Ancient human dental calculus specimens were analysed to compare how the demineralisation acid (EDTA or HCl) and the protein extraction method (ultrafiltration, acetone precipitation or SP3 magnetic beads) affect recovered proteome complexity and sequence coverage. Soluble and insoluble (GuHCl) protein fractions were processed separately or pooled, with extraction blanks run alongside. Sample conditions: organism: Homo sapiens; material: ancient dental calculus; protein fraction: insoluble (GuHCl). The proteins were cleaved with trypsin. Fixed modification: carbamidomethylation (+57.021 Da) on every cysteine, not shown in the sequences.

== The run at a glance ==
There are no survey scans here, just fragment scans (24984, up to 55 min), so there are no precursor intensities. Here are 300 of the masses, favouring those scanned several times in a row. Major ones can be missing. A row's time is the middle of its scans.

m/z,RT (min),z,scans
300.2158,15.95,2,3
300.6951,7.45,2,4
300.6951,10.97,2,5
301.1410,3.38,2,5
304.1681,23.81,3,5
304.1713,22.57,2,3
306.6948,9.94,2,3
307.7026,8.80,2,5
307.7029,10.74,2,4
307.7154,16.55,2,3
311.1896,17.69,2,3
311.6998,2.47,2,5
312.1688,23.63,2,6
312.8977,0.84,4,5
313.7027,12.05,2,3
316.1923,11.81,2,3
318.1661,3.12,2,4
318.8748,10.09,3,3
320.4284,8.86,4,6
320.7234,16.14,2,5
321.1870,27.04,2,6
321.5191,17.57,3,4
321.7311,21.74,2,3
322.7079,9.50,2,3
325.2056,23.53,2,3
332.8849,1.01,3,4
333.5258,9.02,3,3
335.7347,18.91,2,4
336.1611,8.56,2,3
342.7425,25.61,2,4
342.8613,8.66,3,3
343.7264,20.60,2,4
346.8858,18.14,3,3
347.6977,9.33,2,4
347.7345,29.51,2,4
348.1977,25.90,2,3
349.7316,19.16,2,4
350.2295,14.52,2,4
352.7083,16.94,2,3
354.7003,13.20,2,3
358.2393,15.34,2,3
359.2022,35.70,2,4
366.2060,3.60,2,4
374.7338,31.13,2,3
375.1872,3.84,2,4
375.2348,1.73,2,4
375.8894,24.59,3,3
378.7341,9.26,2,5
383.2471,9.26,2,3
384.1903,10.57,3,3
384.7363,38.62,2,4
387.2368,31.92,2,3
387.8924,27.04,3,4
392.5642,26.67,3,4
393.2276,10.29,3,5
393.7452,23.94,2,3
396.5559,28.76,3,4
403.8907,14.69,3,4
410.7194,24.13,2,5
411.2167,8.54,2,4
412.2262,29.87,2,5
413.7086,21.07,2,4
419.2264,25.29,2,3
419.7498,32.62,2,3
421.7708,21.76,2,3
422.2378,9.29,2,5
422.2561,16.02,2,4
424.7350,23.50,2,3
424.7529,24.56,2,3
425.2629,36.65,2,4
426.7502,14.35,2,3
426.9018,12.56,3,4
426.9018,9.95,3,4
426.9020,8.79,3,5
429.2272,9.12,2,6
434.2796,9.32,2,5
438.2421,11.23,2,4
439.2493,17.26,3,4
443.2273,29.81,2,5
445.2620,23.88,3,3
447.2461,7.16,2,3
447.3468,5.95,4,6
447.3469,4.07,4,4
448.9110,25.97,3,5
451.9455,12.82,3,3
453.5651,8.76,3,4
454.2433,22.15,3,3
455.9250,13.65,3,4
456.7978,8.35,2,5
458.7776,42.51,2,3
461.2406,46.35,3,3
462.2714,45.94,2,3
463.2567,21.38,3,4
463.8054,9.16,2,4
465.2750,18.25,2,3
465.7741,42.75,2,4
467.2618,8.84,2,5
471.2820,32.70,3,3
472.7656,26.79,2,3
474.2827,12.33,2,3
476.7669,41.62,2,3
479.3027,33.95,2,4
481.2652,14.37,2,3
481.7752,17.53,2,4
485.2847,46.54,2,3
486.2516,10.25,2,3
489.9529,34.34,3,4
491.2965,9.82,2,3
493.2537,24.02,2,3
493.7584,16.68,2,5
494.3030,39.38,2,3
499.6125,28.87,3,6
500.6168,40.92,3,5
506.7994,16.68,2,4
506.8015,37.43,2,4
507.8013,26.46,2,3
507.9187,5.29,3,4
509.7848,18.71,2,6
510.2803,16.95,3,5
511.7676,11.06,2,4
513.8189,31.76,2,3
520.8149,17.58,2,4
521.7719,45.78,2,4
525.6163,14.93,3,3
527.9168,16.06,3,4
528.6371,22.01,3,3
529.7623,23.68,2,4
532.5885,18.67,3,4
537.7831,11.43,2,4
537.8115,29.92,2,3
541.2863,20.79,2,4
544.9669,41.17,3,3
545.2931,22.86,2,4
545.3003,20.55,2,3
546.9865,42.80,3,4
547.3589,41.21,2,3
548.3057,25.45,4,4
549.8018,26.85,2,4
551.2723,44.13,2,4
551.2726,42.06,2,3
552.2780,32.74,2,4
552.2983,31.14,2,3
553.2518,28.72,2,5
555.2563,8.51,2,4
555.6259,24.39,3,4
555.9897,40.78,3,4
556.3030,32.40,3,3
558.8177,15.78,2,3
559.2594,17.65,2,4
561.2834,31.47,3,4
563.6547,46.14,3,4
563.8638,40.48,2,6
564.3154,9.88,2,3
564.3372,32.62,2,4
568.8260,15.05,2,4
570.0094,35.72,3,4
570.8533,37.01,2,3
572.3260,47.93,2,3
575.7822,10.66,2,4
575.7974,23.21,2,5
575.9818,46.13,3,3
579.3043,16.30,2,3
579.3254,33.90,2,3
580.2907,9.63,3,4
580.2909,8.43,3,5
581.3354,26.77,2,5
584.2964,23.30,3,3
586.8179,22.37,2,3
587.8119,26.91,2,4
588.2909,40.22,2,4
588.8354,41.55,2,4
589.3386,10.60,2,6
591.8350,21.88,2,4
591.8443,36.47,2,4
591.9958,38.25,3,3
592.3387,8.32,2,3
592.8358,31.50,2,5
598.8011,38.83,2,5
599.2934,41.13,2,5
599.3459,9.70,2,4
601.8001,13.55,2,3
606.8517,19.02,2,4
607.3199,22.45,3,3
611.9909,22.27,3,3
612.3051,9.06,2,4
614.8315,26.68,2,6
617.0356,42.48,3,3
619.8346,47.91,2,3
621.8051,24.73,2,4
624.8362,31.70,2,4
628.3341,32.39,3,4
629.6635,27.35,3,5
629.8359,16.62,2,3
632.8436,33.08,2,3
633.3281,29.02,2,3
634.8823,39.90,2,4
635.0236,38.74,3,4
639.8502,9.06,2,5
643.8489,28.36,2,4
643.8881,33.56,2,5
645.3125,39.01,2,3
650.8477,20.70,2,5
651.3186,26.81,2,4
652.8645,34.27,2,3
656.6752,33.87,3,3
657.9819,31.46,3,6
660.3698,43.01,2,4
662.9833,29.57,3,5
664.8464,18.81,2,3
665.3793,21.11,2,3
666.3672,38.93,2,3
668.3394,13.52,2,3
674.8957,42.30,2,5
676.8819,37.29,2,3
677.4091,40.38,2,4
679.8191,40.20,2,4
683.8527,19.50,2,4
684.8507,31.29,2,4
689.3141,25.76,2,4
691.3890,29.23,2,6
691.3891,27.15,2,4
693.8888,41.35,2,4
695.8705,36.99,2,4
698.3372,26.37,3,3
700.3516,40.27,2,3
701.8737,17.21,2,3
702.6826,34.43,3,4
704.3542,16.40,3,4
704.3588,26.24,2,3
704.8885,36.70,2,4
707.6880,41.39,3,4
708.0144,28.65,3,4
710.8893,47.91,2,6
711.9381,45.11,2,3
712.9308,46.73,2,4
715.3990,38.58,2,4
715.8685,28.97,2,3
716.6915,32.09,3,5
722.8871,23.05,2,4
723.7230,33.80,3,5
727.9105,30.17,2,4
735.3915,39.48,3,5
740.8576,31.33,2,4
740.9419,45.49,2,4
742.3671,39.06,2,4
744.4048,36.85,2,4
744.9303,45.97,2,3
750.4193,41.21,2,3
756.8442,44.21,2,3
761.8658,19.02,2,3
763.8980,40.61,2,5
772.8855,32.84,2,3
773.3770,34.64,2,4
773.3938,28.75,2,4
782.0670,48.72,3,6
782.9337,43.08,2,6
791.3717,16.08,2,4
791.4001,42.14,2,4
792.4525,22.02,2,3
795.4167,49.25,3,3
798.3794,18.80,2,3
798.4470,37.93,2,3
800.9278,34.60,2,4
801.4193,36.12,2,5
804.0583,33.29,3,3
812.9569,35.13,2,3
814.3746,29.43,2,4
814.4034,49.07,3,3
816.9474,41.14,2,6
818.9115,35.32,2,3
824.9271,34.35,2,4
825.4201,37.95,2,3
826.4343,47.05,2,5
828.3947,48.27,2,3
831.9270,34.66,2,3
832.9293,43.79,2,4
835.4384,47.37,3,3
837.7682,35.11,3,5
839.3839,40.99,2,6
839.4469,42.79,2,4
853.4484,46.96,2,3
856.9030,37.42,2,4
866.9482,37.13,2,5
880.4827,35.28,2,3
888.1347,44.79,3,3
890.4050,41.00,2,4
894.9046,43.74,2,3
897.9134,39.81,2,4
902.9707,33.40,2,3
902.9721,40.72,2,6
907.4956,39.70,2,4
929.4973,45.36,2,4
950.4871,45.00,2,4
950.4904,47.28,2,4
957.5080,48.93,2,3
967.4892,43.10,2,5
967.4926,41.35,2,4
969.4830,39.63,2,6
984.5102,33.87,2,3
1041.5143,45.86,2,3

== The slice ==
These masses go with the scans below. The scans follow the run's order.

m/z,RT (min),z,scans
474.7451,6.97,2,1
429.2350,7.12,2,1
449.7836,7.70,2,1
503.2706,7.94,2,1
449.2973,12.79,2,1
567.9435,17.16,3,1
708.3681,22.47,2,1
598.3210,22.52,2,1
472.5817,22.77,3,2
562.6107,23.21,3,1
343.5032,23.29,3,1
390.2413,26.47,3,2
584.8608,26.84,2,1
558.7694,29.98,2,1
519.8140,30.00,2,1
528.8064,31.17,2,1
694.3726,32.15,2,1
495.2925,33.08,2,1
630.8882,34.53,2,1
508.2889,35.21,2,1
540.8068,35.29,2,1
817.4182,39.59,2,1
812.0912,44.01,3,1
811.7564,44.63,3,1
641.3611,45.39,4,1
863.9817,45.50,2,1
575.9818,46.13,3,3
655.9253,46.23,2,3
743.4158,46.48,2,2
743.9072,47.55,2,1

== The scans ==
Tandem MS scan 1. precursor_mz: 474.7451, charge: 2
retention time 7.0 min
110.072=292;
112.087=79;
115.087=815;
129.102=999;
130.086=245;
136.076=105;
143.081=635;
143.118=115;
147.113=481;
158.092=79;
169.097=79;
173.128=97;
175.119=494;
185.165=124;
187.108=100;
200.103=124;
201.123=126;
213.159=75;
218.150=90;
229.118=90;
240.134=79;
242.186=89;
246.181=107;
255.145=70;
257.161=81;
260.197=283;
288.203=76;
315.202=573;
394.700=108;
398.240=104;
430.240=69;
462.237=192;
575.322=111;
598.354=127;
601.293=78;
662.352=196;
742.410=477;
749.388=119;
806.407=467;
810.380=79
Labelled peaks: 147.11 = y1 +K; 218.15 = y2 +A; 315.20 = y3 +P; 462.24 = y4 +M[+15.9949]; 575.32 = y5 +I; 662.35 = y6 +S; 749.39 = y7 +S; 806.41 = y8 +G; 143.08 = b2 +AA; 200.10 = b3 +G; 129.10 = y1-H2O; 130.09 = y1-NH3; 201.12 = y2-NH3; 398.24 = y4-CH4SO; 598.35 = y6-CH4SO; 742.41 = y8-CH4SO; 394.70 = y8-H2O^2; 115.09 = a2; 169.10 = internal PA
Best match: AAGSSIM[+15.9949]PAK
Probability correct: 99%

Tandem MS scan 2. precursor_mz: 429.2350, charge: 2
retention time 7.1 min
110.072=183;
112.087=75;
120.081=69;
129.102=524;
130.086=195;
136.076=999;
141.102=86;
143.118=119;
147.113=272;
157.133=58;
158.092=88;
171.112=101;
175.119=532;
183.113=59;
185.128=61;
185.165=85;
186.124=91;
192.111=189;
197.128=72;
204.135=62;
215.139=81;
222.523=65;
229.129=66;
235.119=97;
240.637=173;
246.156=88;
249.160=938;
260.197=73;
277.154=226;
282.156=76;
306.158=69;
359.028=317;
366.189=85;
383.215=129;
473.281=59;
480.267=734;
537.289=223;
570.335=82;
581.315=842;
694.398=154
Labelled peaks: 175.12 = y1 +R; 246.16 = y2 +A; 383.22 = y3 +H; 480.27 = y4 +P; 240.64 = y4^2; 581.32 = y5 +T; 694.40 = y6 +I; 277.15 = b2 +YI; 158.09 = y1-NH3; 229.13 = y2-NH3; 366.19 = y3-NH3; 282.16 = y5-H2O^2; 249.16 = a2; 197.13 = internal IT-H2O; 215.14 = internal IT; 235.12 = internal PH; 306.16 = internal PHA; 110.07 = immonium H; 112.09 = immonium R-NH3; 136.08 = immonium Y
Best match: YITPHAR
Probability correct: 50%
Lower-ranked matches: YLTPHAR (prob. 50%)
The I/L forms fit the peaks equally well.

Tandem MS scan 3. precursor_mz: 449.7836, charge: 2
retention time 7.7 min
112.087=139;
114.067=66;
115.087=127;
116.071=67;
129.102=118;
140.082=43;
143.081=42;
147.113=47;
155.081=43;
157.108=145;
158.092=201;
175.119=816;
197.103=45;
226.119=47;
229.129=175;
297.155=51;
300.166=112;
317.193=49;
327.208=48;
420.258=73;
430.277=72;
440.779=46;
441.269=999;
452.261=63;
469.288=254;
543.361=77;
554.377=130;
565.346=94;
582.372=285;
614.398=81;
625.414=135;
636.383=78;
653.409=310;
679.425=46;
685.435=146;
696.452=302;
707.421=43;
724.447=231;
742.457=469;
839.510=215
Labelled peaks: 175.12 = y1 +R; 317.19 = y3 +AA; 430.28 = y4 +I; 543.36 = y5 +I; 614.40 = y6 +A; 685.44 = y7 +A; 742.46 = y8 +G; 469.29 = b5; 582.37 = b6 +I; 653.41 = b7 +A; 327.21 = b7^2; 724.45 = b8 +A; 157.11 = y1-H2O; 158.09 = y1-NH3; 229.13 = y2-NH3; 300.17 = y3-NH3; 197.10 = b2-NH3; 452.26 = b5-NH3; 565.35 = b6-NH3; 636.38 = b7-NH3; 707.42 = b8-NH3; 554.38 = a6; 625.41 = a7; 696.45 = a8; 440.78 = precursor-H2O^2; 441.27 = precursor-NH3^2; 115.09 = internal AA-CO; 143.08 = internal AA; 112.09 = immonium R-NH3
Best match: RGAAIIAAR
Probability correct: 99%

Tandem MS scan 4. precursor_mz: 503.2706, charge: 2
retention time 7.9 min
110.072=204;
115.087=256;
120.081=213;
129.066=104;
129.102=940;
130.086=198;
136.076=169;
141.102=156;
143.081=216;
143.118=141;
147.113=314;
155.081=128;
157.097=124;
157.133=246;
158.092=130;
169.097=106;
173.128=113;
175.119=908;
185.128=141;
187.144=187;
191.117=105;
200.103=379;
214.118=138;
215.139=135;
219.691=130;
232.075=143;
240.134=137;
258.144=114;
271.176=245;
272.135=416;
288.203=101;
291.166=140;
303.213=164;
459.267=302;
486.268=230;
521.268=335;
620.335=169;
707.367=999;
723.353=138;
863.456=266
Labelled peaks: 175.12 = y1 +R; 521.27 = y5; 620.34 = y6 +V; 707.37 = y7 +S; 863.46 = y9 +GV; 143.08 = b2 +AA; 200.10 = b3 +G; 158.09 = y1-NH3; 115.09 = a2
Best match: AAGVSVSTASR
Probability correct: 99%

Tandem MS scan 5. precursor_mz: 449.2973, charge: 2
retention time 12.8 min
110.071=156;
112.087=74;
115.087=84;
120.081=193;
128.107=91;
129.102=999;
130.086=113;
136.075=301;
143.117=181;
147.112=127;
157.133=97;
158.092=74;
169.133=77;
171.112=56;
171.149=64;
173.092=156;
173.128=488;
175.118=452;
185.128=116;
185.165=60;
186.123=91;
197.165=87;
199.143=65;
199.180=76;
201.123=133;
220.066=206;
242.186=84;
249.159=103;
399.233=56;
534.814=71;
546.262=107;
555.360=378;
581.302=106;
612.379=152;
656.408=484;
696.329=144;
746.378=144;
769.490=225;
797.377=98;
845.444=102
Labelled peaks: 175.12 = y1 +R; 555.36 = y5; 656.41 = y6 +T; 769.49 = y7 +I; 242.19 = b2 +KI; 158.09 = y1-NH3; 112.09 = immonium R-NH3
Best match: KITPVLAR
Probability correct: 90%

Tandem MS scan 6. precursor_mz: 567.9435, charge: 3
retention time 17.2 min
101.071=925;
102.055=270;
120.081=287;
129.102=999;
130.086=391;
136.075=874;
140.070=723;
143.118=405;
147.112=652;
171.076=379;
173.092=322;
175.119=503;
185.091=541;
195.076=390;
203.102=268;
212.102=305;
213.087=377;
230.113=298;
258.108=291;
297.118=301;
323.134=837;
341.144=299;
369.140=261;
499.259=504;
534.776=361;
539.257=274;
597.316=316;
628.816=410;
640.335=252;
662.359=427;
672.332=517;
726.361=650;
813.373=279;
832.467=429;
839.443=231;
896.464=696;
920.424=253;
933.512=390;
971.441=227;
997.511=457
Labelled peaks: 147.11 = y1 +K; 597.32 = y4 +M[+15.9949]FR; 726.36 = y5 +E; 839.44 = y6 +I; 896.46 = y7 +G; 997.51 = y8 +T; 499.26 = y8^2; 534.78 = y9^2 +A; 628.82 = y11^2 +ST; 129.10 = y1-H2O; 130.09 = y1-NH3; 662.36 = y5-CH4SO; 832.47 = y7-CH4SO; 933.51 = y8-CH4SO; 212.10 = internal ATG-H2O; 230.11 = internal ATG; 101.07 = immonium Q; 102.06 = immonium E; 120.08 = immonium F
Best match: DTQTSTATGIEM[+15.9949]FRK
Probability correct: 99%

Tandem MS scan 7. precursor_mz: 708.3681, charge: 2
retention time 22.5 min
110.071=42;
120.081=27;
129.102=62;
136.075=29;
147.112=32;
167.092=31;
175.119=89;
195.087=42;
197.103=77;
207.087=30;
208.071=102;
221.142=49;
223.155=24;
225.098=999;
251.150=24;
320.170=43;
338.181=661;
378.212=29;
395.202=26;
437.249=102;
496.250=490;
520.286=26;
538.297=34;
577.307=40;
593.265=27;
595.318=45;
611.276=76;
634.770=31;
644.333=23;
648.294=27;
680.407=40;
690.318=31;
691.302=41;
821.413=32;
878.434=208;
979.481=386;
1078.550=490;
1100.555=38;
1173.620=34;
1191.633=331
Labelled peaks: 175.12 = y1 +R; 395.20 = y3 +YG; 496.25 = y4 +T; 611.28 = y5 +D; 821.41 = y7 +LP; 878.43 = y8 +G; 979.48 = y9 +T; 1078.55 = y10 +V; 1191.63 = y11 +I; 225.10 = b2 +SH; 338.18 = b3 +I; 437.25 = b4 +V; 538.30 = b5 +T; 595.32 = b6 +G; 593.27 = y5-H2O; 690.32 = y6-H2O; 691.30 = y6-NH3; 1173.62 = y11-H2O; 207.09 = b2-H2O; 320.17 = b3-H2O; 520.29 = b5-H2O; 577.31 = b6-H2O; 197.10 = a2; 223.16 = internal HI-CO; 251.15 = internal HI; 110.07 = immonium H; 136.08 = immonium Y
Best match: SHIVTGLPDTYGR
Probability correct: 99%

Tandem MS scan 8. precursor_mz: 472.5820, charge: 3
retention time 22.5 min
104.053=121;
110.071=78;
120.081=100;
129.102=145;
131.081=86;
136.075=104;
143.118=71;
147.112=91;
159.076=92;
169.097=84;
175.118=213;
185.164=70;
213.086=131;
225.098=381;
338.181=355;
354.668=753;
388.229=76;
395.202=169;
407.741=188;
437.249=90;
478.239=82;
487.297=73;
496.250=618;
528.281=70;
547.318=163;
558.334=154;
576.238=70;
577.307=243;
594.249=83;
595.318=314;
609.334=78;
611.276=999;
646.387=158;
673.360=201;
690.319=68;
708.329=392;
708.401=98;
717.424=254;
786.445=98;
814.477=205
Same neutral mass as scan 7, at another charge and at about the same time. Shared peaks include that scan's b2, b3, b4, b6, y1, y3, y4 and y5.
Labelled peaks: 175.12 = y1 +R; 395.20 = y3 +YG; 496.25 = y4 +T; 611.28 = y5 +D; 708.33 = y6 +P; 354.67 = y6^2; 225.10 = b2 +SH; 338.18 = b3 +I; 437.25 = b4 +V; 595.32 = b6 +TG; 708.40 = b7 +L; 478.24 = y4-H2O; 594.25 = y5-NH3; 690.32 = y6-H2O; 577.31 = b6-H2O; 131.08 = internal TG-CO; 159.08 = internal TG; 213.09 = internal PD; 110.07 = immonium H; 136.08 = immonium Y
Best match: SHIVTGLPDTYGR
Probability correct: 99%

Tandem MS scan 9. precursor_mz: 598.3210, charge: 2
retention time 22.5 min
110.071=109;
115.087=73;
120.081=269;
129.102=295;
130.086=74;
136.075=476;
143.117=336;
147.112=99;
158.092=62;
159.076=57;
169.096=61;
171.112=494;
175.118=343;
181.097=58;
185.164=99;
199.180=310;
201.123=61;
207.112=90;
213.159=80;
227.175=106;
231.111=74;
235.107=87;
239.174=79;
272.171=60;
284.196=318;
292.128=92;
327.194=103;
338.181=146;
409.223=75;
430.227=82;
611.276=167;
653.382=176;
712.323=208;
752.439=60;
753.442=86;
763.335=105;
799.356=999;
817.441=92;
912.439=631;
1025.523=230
Labelled peaks: 175.12 = y1 +R; 338.18 = y2 +Y; 611.28 = y5 +GSE; 712.32 = y6 +T; 799.36 = y7 +S; 912.44 = y8 +I; 1025.52 = y9 +I; 171.11 = b2 +AV; 284.20 = b3 +I; 158.09 = y1-NH3; 143.12 = a2; 159.08 = internal TG; 185.16 = internal VI-CO; 199.18 = internal II-CO; 201.12 = internal IS; 213.16 = internal VI; 227.18 = internal II; 136.08 = immonium Y
Best match: AVIISTGSEYR
Probability correct: 99%

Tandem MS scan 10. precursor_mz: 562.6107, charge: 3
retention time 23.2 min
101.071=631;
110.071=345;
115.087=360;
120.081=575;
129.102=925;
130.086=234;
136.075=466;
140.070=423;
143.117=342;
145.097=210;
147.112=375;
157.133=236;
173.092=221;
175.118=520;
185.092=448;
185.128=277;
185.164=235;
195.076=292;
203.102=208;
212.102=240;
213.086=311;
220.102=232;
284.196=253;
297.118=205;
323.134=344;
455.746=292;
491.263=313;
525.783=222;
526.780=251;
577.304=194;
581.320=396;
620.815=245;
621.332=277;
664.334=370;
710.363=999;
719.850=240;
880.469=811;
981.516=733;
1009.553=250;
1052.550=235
Relative to scan 6, this peptide measures about 16.00 Da lighter. Recurring here: scan 6's y1. Shifted by that mass, divided by the ion's charge: scan 6's y4 to 581.32, y5 to 710.36, y7 to 880.47, y8 to 981.52, y8^2 to 491.26.
Labelled peaks: 147.11 = y1 +K; 581.32 = y4 +MFR; 710.36 = y5 +E; 880.47 = y7 +GI; 981.52 = y8 +T; 491.26 = y8^2; 1052.55 = y9 +A; 526.78 = y9^2; 577.30 = y10^2 +T; 620.82 = y11^2 +S; 129.10 = y1-H2O; 130.09 = y1-NH3; 101.07 = immonium Q; 120.08 = immonium F
Best match: DTQTSTATGIEMFRK
Probability correct: 99%

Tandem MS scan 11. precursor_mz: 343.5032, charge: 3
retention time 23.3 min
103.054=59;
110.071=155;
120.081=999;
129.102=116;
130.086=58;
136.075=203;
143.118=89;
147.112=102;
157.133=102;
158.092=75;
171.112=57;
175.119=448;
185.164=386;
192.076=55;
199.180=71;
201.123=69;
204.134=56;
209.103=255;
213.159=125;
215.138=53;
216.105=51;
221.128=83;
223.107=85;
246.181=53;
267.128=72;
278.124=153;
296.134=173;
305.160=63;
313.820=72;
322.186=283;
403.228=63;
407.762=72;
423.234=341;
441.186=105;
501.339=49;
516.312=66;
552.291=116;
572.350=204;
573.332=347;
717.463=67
Labelled peaks: 175.12 = y1 +R; 322.19 = y2 +F; 423.23 = y3 +T; 209.10 = b2 +AH; 296.13 = b3 +S; 158.09 = y1-NH3; 305.16 = y2-NH3; 552.29 = y4-H2O; 278.12 = b3-H2O; 441.19 = b4-H2O; 110.07 = immonium H; 120.08 = immonium F; 136.08 = immonium Y
Best match: AHSYFTFR
Probability correct: 98%

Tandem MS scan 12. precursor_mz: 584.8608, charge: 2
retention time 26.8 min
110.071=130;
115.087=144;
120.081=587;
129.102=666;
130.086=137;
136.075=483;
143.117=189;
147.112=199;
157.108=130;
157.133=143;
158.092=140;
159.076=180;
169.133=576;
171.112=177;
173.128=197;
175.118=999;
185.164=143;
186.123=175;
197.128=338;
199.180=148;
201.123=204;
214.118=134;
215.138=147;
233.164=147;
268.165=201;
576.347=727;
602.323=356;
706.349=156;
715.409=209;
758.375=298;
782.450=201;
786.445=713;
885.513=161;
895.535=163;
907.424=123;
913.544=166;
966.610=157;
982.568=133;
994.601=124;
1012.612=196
Labelled peaks: 175.12 = y1 +R; 913.54 = y9; 1012.61 = y10 +V; 782.45 = b8; 895.54 = b9 +L; 994.60 = b10 +V; 157.11 = y1-H2O; 158.09 = y1-NH3; 966.61 = a10; 576.35 = precursor-NH3^2
Best match: RVAGEVLGLVR
Probability correct: 99%

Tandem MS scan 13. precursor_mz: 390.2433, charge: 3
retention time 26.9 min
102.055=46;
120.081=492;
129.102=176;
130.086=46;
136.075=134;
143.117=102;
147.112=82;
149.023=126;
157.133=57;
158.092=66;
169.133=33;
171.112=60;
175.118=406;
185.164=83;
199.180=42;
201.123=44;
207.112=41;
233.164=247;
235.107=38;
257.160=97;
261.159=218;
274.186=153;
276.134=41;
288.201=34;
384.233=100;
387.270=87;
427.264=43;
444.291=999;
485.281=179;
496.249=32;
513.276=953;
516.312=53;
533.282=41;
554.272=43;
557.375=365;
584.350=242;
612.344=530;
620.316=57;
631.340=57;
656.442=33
Labelled peaks: 175.12 = y1 +R; 274.19 = y2 +V; 387.27 = y3 +L; 444.29 = y4 +G; 557.38 = y5 +L; 656.44 = y6 +V; 384.23 = b4; 513.28 = b5 +E; 612.34 = b6 +V; 158.09 = y1-NH3; 257.16 = y2-NH3; 427.26 = y4-NH3; 120.08 = b2-NH3^2; 496.25 = b5-NH3; 485.28 = a5; 584.35 = a6; 143.12 = internal VA-CO; 171.11 = internal VA; 102.06 = immonium E
Best match: RVAGEVLGLVR
Probability correct: 99%

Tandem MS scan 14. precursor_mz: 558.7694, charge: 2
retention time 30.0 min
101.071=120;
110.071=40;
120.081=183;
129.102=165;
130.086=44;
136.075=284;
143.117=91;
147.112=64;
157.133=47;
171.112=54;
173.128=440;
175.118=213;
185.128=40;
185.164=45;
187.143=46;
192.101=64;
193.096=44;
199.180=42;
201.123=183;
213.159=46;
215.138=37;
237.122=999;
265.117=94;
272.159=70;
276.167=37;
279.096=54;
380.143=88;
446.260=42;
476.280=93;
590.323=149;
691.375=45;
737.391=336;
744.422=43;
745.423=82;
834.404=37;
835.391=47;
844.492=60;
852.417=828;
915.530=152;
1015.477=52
Labelled peaks: 175.12 = y1 +R; 276.17 = y2 +T; 476.28 = y4 +SL; 590.32 = y5 +N; 737.39 = y6 +F; 852.42 = y7 +D; 1015.48 = y8 +Y; 265.12 = b2 +TY; 380.14 = b3 +D; 834.40 = y7-H2O; 835.39 = y7-NH3; 237.12 = a2; 173.13 = internal SL-CO; 187.14 = internal LT-CO; 201.12 = internal SL; 215.14 = internal LT; 279.10 = internal YD; 120.08 = immonium F; 136.08 = immonium Y
Best match: TYDFNSLTR
Probability correct: 99%

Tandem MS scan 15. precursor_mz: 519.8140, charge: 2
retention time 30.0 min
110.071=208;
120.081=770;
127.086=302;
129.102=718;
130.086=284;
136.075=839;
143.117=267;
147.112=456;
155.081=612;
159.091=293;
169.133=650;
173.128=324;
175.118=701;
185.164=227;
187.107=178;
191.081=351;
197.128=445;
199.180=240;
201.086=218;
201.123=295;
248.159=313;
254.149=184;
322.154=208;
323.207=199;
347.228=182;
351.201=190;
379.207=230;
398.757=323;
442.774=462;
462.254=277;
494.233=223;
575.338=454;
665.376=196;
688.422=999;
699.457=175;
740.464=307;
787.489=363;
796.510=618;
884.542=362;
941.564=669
Labelled peaks: 147.11 = y1 +K; 248.16 = y2 +T; 347.23 = y3 +V; 462.25 = y4 +D; 575.34 = y5 +I; 688.42 = y6 +L; 787.49 = y7 +V; 884.54 = y8 +P; 442.77 = y8^2; 941.56 = y9 +G; 155.08 = b2 +PG; 351.20 = b4 +PV; 129.10 = y1-H2O; 130.09 = y1-NH3; 127.09 = a2; 323.21 = a4; 254.15 = internal GPV
Best match: PGPVLIDVTK
Probability correct: 99%

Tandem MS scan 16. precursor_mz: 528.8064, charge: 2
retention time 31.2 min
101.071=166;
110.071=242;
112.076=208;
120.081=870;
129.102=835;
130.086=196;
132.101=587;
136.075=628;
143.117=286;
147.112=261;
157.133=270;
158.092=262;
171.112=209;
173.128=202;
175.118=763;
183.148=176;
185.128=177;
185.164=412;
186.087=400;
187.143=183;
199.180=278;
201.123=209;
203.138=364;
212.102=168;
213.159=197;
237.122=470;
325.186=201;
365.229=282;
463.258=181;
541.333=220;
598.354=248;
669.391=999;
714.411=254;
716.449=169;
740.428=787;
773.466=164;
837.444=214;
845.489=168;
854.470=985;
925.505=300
Labelled peaks: 132.10 = y1 +L; 203.14 = y2 +A; 541.33 = b5; 598.35 = b6 +G; 669.39 = b7 +A; 740.43 = b8 +A; 854.47 = b9 +N; 925.51 = b10 +A; 463.26 = b10^2; 185.13 = y2-H2O; 837.44 = b9-NH3
Best match: KGIELGAANAL
Probability correct: 90%
Lower-ranked matches: KGIELGAANAI (prob. 10%)
The I/L forms fit the peaks equally well.

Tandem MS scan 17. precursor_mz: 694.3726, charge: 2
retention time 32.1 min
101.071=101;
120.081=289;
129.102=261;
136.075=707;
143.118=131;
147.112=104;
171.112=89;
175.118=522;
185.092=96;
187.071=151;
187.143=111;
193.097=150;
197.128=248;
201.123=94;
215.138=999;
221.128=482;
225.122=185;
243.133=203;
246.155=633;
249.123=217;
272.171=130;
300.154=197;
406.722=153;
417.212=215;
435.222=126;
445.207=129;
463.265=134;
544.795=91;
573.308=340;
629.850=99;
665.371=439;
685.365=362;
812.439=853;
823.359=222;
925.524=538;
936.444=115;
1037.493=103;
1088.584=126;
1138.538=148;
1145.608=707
Labelled peaks: 175.12 = y1 +R; 665.37 = y5; 812.44 = y6 +F; 406.72 = y6^2; 925.52 = y7 +L; 463.27 = y7^2; 1088.58 = y8 +Y; 544.80 = y8^2; 1145.61 = y9 +G; 573.31 = y9^2; 629.85 = y10^2 +I; 243.13 = b2 +EI; 300.15 = b3 +G; 225.12 = b2-H2O; 445.21 = b4-H2O; 215.14 = a2; 685.37 = precursor-H2O^2; 143.12 = internal IG-CO; 171.11 = internal IG; 101.07 = immonium Q; 120.08 = immonium F; 136.08 = immonium Y
Best match: EIGYLFGQYK[+14.0157]R
Probability correct: 85%

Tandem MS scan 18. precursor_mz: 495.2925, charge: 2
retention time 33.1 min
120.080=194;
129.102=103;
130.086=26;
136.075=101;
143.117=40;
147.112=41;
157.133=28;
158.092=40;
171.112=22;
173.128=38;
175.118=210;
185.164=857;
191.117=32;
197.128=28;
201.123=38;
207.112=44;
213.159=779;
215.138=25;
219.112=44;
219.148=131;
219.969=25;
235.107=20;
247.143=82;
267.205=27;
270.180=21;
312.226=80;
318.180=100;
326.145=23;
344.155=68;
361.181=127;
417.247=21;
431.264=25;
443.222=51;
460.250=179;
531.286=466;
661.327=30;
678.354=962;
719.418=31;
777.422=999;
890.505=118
Labelled peaks: 175.12 = y1 +R; 361.18 = y3 +GE; 460.25 = y4 +V; 531.29 = y5 +A; 678.35 = y6 +F; 777.42 = y7 +V; 890.51 = y8 +L; 213.16 = b2 +VL; 312.23 = b3 +V; 158.09 = y1-NH3; 344.16 = y3-NH3; 443.22 = y4-NH3; 661.33 = y6-NH3; 185.16 = a2; 143.12 = internal AV-CO; 171.11 = internal AV; 191.12 = internal FA-CO; 219.11 = internal FA; 219.15 = internal VF-CO; 247.14 = internal VF; 318.18 = internal VFA; 417.25 = internal VFAV; 431.26 = internal LVFA; 120.08 = immonium F
Best match: VLVFAVGER
Probability correct: 99%

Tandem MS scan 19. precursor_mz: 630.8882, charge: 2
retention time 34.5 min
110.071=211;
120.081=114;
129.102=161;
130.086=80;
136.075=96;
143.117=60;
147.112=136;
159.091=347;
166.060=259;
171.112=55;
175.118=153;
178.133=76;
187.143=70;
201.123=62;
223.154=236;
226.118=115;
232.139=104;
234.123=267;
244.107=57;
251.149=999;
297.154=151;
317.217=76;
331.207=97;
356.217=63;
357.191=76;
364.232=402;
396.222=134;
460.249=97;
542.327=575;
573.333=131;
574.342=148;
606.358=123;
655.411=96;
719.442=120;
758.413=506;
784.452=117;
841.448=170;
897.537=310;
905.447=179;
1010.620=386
Labelled peaks: 147.11 = y1 +K; 317.22 = y3 +AV; 542.33 = y5 +PQ; 655.41 = y6 +I; 784.45 = y7 +E; 897.54 = y8 +L; 1010.62 = y9 +L; 574.34 = y10^2 +H; 251.15 = b2 +LH; 364.23 = b3 +L; 606.36 = b5 +LE; 719.44 = b6 +I; 129.10 = y1-H2O; 130.09 = y1-NH3; 223.15 = a2; 143.12 = internal AV-CO; 171.11 = internal AV; 226.12 = internal PQ; 297.15 = internal PQA; 356.22 = internal LLE; 396.22 = internal PQAV; 110.07 = immonium H
Best match: LHLLEIPQAVK
Probability correct: 99%

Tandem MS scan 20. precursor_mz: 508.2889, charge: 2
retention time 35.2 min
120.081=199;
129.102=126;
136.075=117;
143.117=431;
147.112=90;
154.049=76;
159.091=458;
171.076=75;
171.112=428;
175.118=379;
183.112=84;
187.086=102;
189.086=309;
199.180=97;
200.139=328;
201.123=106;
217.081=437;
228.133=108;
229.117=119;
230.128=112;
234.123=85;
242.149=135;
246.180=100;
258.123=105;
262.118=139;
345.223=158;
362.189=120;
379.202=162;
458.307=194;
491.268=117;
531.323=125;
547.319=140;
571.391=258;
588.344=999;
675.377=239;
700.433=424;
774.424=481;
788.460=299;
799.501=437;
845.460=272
Labelled peaks: 175.12 = y1 +R; 531.32 = y5; 588.34 = y6 +G; 774.42 = y7 +W; 845.46 = y8 +A; 171.11 = b2 +GL; 242.15 = b3 +A; 379.20 = y7-NH3^2; 143.12 = a2; 183.11 = internal SL-H2O; 201.12 = internal SL; 230.13 = internal AW-CO; 258.12 = internal AW; 159.09 = immonium W
Best match: GLAWGGSLVR
Probability correct: 99%

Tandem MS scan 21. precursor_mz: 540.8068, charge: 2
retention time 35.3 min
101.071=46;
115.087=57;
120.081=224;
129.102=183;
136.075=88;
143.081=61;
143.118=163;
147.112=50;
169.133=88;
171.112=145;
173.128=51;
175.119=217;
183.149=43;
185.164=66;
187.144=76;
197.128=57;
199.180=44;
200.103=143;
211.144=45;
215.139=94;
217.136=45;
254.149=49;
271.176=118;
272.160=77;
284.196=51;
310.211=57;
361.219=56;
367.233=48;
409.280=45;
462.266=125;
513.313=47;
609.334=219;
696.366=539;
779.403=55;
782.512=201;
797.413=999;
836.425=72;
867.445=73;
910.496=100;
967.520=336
Labelled peaks: 175.12 = y1 +R; 361.22 = y3 +SV; 462.27 = y4 +T; 609.33 = y5 +F; 696.37 = y6 +S; 797.41 = y7 +T; 910.50 = y8 +I; 967.52 = y9 +G; 171.11 = b2 +LG; 284.20 = b3 +I; 779.40 = y7-H2O; 367.23 = b4-H2O; 143.12 = a2; 187.14 = internal IT-CO; 197.13 = internal IT-H2O; 215.14 = internal IT; 254.15 = internal GIT-H2O; 272.16 = internal GIT; 120.08 = immonium F
Best match: LGITSFTSVR
Probability correct: 99%

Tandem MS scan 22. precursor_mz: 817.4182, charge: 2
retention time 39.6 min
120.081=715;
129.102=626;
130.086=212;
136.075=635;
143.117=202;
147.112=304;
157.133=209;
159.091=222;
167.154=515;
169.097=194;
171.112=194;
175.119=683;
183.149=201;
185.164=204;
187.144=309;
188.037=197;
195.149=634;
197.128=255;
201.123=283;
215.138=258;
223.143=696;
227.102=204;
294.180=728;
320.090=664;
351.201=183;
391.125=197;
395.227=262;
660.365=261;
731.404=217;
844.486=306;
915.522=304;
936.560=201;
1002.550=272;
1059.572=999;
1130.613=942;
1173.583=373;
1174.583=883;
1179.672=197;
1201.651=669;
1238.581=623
Labelled peaks: 175.12 = y1 +R; 660.37 = y6; 731.40 = y7 +A; 844.49 = y8 +L; 915.52 = y9 +A; 1002.55 = y10 +S; 1059.57 = y11 +G; 1130.61 = y12 +A; 1201.65 = y13 +A; 320.09 = b3 +GM[+15.9949]D
Best match: GM[+15.9949]DLAAGSALAAAETIR
Probability correct: 99%

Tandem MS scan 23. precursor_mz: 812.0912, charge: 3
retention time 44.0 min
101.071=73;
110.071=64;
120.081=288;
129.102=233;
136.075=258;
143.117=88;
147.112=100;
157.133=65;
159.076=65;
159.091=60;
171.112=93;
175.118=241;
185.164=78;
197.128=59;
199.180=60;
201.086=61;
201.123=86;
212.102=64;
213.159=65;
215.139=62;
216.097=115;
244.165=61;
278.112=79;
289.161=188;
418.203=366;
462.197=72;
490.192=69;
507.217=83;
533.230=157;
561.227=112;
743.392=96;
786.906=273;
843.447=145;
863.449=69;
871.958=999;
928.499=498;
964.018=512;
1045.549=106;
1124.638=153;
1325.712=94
Labelled peaks: 175.12 = y1 +R; 289.16 = y2 +N; 418.20 = y3 +E; 533.23 = y4 +D; 743.39 = y14^2; 786.91 = y15^2 +S; 843.45 = y16^2 +L; 871.96 = y17^2 +G; 928.50 = y18^2 +I; 964.02 = y19^2 +A; 1045.55 = y20^2 +Y; 507.22 = b5; 863.45 = y17-NH3^2; 212.10 = b3-H2O; 490.19 = b5-NH3; 561.23 = b6-NH3; 101.07 = a2; 143.12 = internal IG-CO; 159.08 = internal SA; 171.11 = internal IG; 185.16 = internal VL-CO; 201.12 = internal LS; 213.16 = internal VL; 216.10 = internal TN; 278.11 = internal NY; 136.08 = immonium Y
Best match: GATNYAIGLSASNIAGAVLRDENR isolated at M+1
Probability correct: 90%

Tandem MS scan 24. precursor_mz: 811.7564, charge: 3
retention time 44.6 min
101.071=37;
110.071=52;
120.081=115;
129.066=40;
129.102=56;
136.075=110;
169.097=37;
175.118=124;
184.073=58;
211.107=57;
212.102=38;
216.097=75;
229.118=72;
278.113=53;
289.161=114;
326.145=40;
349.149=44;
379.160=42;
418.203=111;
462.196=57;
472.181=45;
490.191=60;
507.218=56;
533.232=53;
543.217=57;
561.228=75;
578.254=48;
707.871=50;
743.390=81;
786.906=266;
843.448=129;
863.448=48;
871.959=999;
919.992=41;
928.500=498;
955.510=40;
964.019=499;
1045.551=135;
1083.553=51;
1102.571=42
Labelled peaks: 175.12 = y1 +R; 289.16 = y2 +N; 418.20 = y3 +E; 533.23 = y4 +D; 707.87 = y13^2; 743.39 = y14^2 +A; 786.91 = y15^2 +S; 843.45 = y16^2 +L; 871.96 = y17^2 +G; 928.50 = y18^2 +I; 964.02 = y19^2 +A; 1045.55 = y20^2 +Y; 1102.57 = y21^2 +N; 129.07 = b2 +GA; 507.22 = b5 +TNY; 578.25 = b6 +A; 1083.55 = y10-NH3; 863.45 = y17-NH3^2; 919.99 = y18-NH3^2; 212.10 = b3-H2O; 326.15 = b4-H2O; 490.19 = b5-NH3; 561.23 = b6-NH3; 101.07 = a2; 216.10 = internal TN; 278.11 = internal NY; 349.15 = internal NYA; 379.16 = internal TNY; 136.08 = immonium Y
Best match: GATNYAIGLSASNIAGAVLRDENR
Probability correct: 99%

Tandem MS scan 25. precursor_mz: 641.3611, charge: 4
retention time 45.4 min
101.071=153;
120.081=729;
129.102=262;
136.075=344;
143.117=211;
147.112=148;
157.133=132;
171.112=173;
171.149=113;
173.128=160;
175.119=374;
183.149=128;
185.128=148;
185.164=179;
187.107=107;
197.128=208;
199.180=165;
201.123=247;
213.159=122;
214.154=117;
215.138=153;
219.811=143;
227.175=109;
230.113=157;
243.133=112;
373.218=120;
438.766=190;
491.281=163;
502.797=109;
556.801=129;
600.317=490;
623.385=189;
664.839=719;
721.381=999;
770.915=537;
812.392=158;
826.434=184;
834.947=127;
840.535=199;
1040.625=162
Labelled peaks: 175.12 = y1 +R; 373.22 = y3 +PT; 491.28 = y8^2; 556.80 = y9^2 +M; 600.32 = y10^2 +S; 664.84 = y11^2 +E; 721.38 = y12^2 +L; 770.92 = y13^2 +V; 834.95 = y14^2 +Q; 623.39 = b6; 826.43 = y14-NH3^2; 438.77 = b9-H2O^2; 502.80 = b10-H2O^2; 143.12 = internal VA-CO; 171.11 = internal VA; 185.16 = internal VI-CO; 197.13 = internal PV; 213.16 = internal VI; 215.14 = internal LE-CO; 230.11 = internal TQ; 243.13 = internal LE; 101.07 = immonium Q
Best match: NAKPVIVATQVLESMIQNPRPTR
Probability correct: 90%

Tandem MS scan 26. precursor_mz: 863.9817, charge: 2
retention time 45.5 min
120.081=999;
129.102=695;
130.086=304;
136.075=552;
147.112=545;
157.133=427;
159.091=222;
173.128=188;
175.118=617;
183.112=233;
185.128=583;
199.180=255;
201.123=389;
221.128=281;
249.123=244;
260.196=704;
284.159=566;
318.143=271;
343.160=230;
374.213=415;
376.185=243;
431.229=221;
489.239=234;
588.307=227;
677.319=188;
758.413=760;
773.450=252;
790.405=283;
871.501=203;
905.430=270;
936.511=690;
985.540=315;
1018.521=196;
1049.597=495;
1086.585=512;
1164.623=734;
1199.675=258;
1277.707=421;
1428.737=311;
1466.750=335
Labelled peaks: 147.11 = y1 +K; 260.20 = y2 +L; 773.45 = y6; 936.51 = y7 +Y; 1049.60 = y8 +I; 1164.62 = y9 +D; 1277.71 = y10 +L; 201.12 = b2 +IS; 1466.75 = b12; 129.10 = y1-H2O; 130.09 = y1-NH3; 183.11 = b2-H2O; 284.16 = b3-H2O; 431.23 = b4-H2O; 173.13 = a2; 221.13 = internal TF-CO; 249.12 = internal TF; 376.19 = internal FLD; 120.08 = immonium F; 136.08 = immonium Y
Best match: ISTFLDIYIERDLK isolated at M+1
Probability correct: 99%

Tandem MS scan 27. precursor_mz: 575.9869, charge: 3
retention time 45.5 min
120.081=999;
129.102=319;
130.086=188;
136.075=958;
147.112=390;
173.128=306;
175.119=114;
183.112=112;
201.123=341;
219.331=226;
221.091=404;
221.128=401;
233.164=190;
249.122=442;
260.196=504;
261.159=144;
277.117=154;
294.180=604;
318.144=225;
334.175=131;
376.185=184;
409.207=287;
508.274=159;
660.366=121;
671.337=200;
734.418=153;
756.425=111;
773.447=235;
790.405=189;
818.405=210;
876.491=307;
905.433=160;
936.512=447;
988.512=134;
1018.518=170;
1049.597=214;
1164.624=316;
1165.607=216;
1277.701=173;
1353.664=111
Labelled peaks: 147.11 = y1 +K; 260.20 = y2 +L; 660.37 = y5 +ERD; 773.45 = y6 +I; 936.51 = y7 +Y; 1049.60 = y8 +I; 1164.62 = y9 +D; 1277.70 = y10 +L; 201.12 = b2 +IS; 129.10 = y1-H2O; 130.09 = y1-NH3; 756.43 = y6-NH3; 183.11 = b2-H2O; 173.13 = a2; 221.13 = internal TF-CO; 233.16 = internal FL-CO; 249.12 = internal TF; 261.16 = internal FL; 376.19 = internal FLD; 120.08 = immonium F; 136.08 = immonium Y
Best match: ISTFLDIYIERDLK
Probability correct: 99%

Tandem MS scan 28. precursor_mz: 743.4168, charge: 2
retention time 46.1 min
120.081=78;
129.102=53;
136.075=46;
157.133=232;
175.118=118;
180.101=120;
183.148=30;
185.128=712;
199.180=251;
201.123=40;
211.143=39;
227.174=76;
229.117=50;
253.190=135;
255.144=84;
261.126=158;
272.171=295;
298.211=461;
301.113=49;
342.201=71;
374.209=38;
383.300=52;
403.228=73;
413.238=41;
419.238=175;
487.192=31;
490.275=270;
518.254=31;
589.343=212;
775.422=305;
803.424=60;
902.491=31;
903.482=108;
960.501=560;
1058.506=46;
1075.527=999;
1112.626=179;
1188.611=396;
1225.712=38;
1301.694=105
Labelled peaks: 175.12 = y1 +R; 272.17 = y2 +P; 419.24 = y3 +F; 490.28 = y4 +A; 589.34 = y5 +V; 775.42 = y6 +W; 903.48 = y7 +Q; 960.50 = y8 +G; 1075.53 = y9 +D; 1188.61 = y10 +I; 1301.69 = y11 +L; 185.13 = b2 +LA; 298.21 = b3 +L; 255.14 = y2-NH3; 1058.51 = y9-NH3; 157.13 = a2; 199.18 = internal LI-CO; 201.12 = internal ID-CO; 227.17 = internal LI; 229.12 = internal ID; 301.11 = internal DGQ; 342.20 = internal LID; 413.24 = internal ALID; 487.19 = internal DGQW; 120.08 = immonium F
Best match: LALIDGQWVAFPR
Probability correct: 99%

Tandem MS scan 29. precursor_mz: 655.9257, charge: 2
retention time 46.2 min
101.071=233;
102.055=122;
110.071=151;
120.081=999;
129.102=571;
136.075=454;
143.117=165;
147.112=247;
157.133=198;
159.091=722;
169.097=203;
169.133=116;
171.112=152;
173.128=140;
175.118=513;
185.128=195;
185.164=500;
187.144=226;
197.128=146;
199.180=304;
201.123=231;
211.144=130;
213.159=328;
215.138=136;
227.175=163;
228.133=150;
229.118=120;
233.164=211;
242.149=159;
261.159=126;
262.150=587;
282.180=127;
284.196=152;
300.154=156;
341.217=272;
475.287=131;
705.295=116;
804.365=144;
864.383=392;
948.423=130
Labelled peaks: 475.29 = y5; 213.16 = b2 +LV; 341.22 = b3 +Q; 185.13 = y2-H2O; 185.16 = a2; 101.07 = immonium Q
Best match: LVQLAVLVGSKLA
Probability correct: 90%

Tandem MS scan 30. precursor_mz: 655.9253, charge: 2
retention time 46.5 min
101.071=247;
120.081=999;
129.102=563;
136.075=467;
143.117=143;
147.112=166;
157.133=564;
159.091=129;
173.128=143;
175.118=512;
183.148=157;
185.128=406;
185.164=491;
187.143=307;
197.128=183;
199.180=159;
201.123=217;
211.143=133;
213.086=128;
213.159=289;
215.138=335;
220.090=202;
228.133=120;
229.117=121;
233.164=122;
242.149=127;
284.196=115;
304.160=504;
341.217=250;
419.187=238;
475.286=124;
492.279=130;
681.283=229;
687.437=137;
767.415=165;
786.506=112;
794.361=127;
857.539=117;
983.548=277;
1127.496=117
The same precursor as scan 29 and at about the same time. Shared peaks include that scan's b2, b3 and y5.
Labelled peaks: 475.29 = y5; 687.44 = y7 +LV; 786.51 = y8 +V; 857.54 = y9 +A; 213.16 = b2 +LV; 341.22 = b3 +Q; 185.13 = y2-H2O; 185.16 = a2; 101.07 = immonium Q
Best match: LVQLAVLVGSKLA
Probability correct: 99%

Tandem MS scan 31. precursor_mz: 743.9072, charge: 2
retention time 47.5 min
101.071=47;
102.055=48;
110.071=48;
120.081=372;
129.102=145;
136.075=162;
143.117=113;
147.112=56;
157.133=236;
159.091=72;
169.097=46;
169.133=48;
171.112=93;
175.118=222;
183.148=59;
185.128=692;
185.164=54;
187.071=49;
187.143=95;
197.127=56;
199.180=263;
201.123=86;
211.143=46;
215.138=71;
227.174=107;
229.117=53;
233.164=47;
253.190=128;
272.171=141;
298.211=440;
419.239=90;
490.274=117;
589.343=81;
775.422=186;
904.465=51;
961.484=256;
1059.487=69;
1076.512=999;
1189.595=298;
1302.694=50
Relative to scan 28, this peptide measures about 0.98 Da heavier. The peaks in common include scan 28's b2, b3, y1, y2, y3, y4, y5 and y6. Shifted by that mass: scan 28's y7 to 904.47, y8 to 961.48, y9 to 1076.51, y10 to 1189.60.
Labelled peaks: 175.12 = y1 +R; 272.17 = y2 +P; 419.24 = y3 +F; 490.27 = y4 +A; 589.34 = y5 +V; 775.42 = y6 +W; 904.47 = y7 +Q[+0.9840]; 961.48 = y8 +G; 1076.51 = y9 +D; 1189.60 = y10 +I; 185.13 = b2 +LA; 298.21 = b3 +L; 1059.49 = y9-NH3; 157.13 = a2; 143.12 = internal VA-CO; 171.11 = internal VA; 187.07 = internal GQ[+0.9840]; 199.18 = internal LI-CO; 201.12 = internal ID-CO; 227.17 = internal LI; 229.12 = internal ID; 120.08 = immonium F; 159.09 = immonium W
Best match: LALIDGQ[+0.9840]WVAFPR
Probability correct: 99%

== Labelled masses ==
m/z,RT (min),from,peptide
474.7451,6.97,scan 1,AAGSSIM[+15.9949]PAK
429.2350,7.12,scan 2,YITPHAR (I or L uncertain)
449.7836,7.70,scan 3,RGAAIIAAR
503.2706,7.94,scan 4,AAGVSVSTASR
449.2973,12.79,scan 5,KITPVLAR
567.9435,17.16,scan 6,DTQTSTATGIEM[+15.9949]FRK
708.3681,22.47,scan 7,SHIVTGLPDTYGR
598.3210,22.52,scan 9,AVIISTGSEYR
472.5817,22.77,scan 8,SHIVTGLPDTYGR
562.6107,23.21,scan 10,DTQTSTATGIEMFRK
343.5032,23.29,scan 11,AHSYFTFR
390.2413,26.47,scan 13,RVAGEVLGLVR
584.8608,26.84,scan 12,RVAGEVLGLVR
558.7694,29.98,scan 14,TYDFNSLTR
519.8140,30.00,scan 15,PGPVLIDVTK
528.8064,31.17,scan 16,KGIELGAANAL
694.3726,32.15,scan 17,EIGYLFGQYK[+14.0157]R
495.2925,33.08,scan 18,VLVFAVGER
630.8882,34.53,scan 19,LHLLEIPQAVK
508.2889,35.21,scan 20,GLAWGGSLVR
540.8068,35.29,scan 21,LGITSFTSVR
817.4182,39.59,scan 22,GM[+15.9949]DLAAGSALAAAETIR
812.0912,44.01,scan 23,GATNYAIGLSASNIAGAVLRDENR isolated at M+1
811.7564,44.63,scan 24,GATNYAIGLSASNIAGAVLRDENR
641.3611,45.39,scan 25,NAKPVIVATQVLESMIQNPRPTR
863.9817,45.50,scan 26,ISTFLDIYIERDLK isolated at M+1
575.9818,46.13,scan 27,ISTFLDIYIERDLK
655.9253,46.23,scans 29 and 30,LVQLAVLVGSKLA
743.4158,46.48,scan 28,LALIDGQWVAFPR
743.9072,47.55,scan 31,LALIDGQ[+0.9840]WVAFPR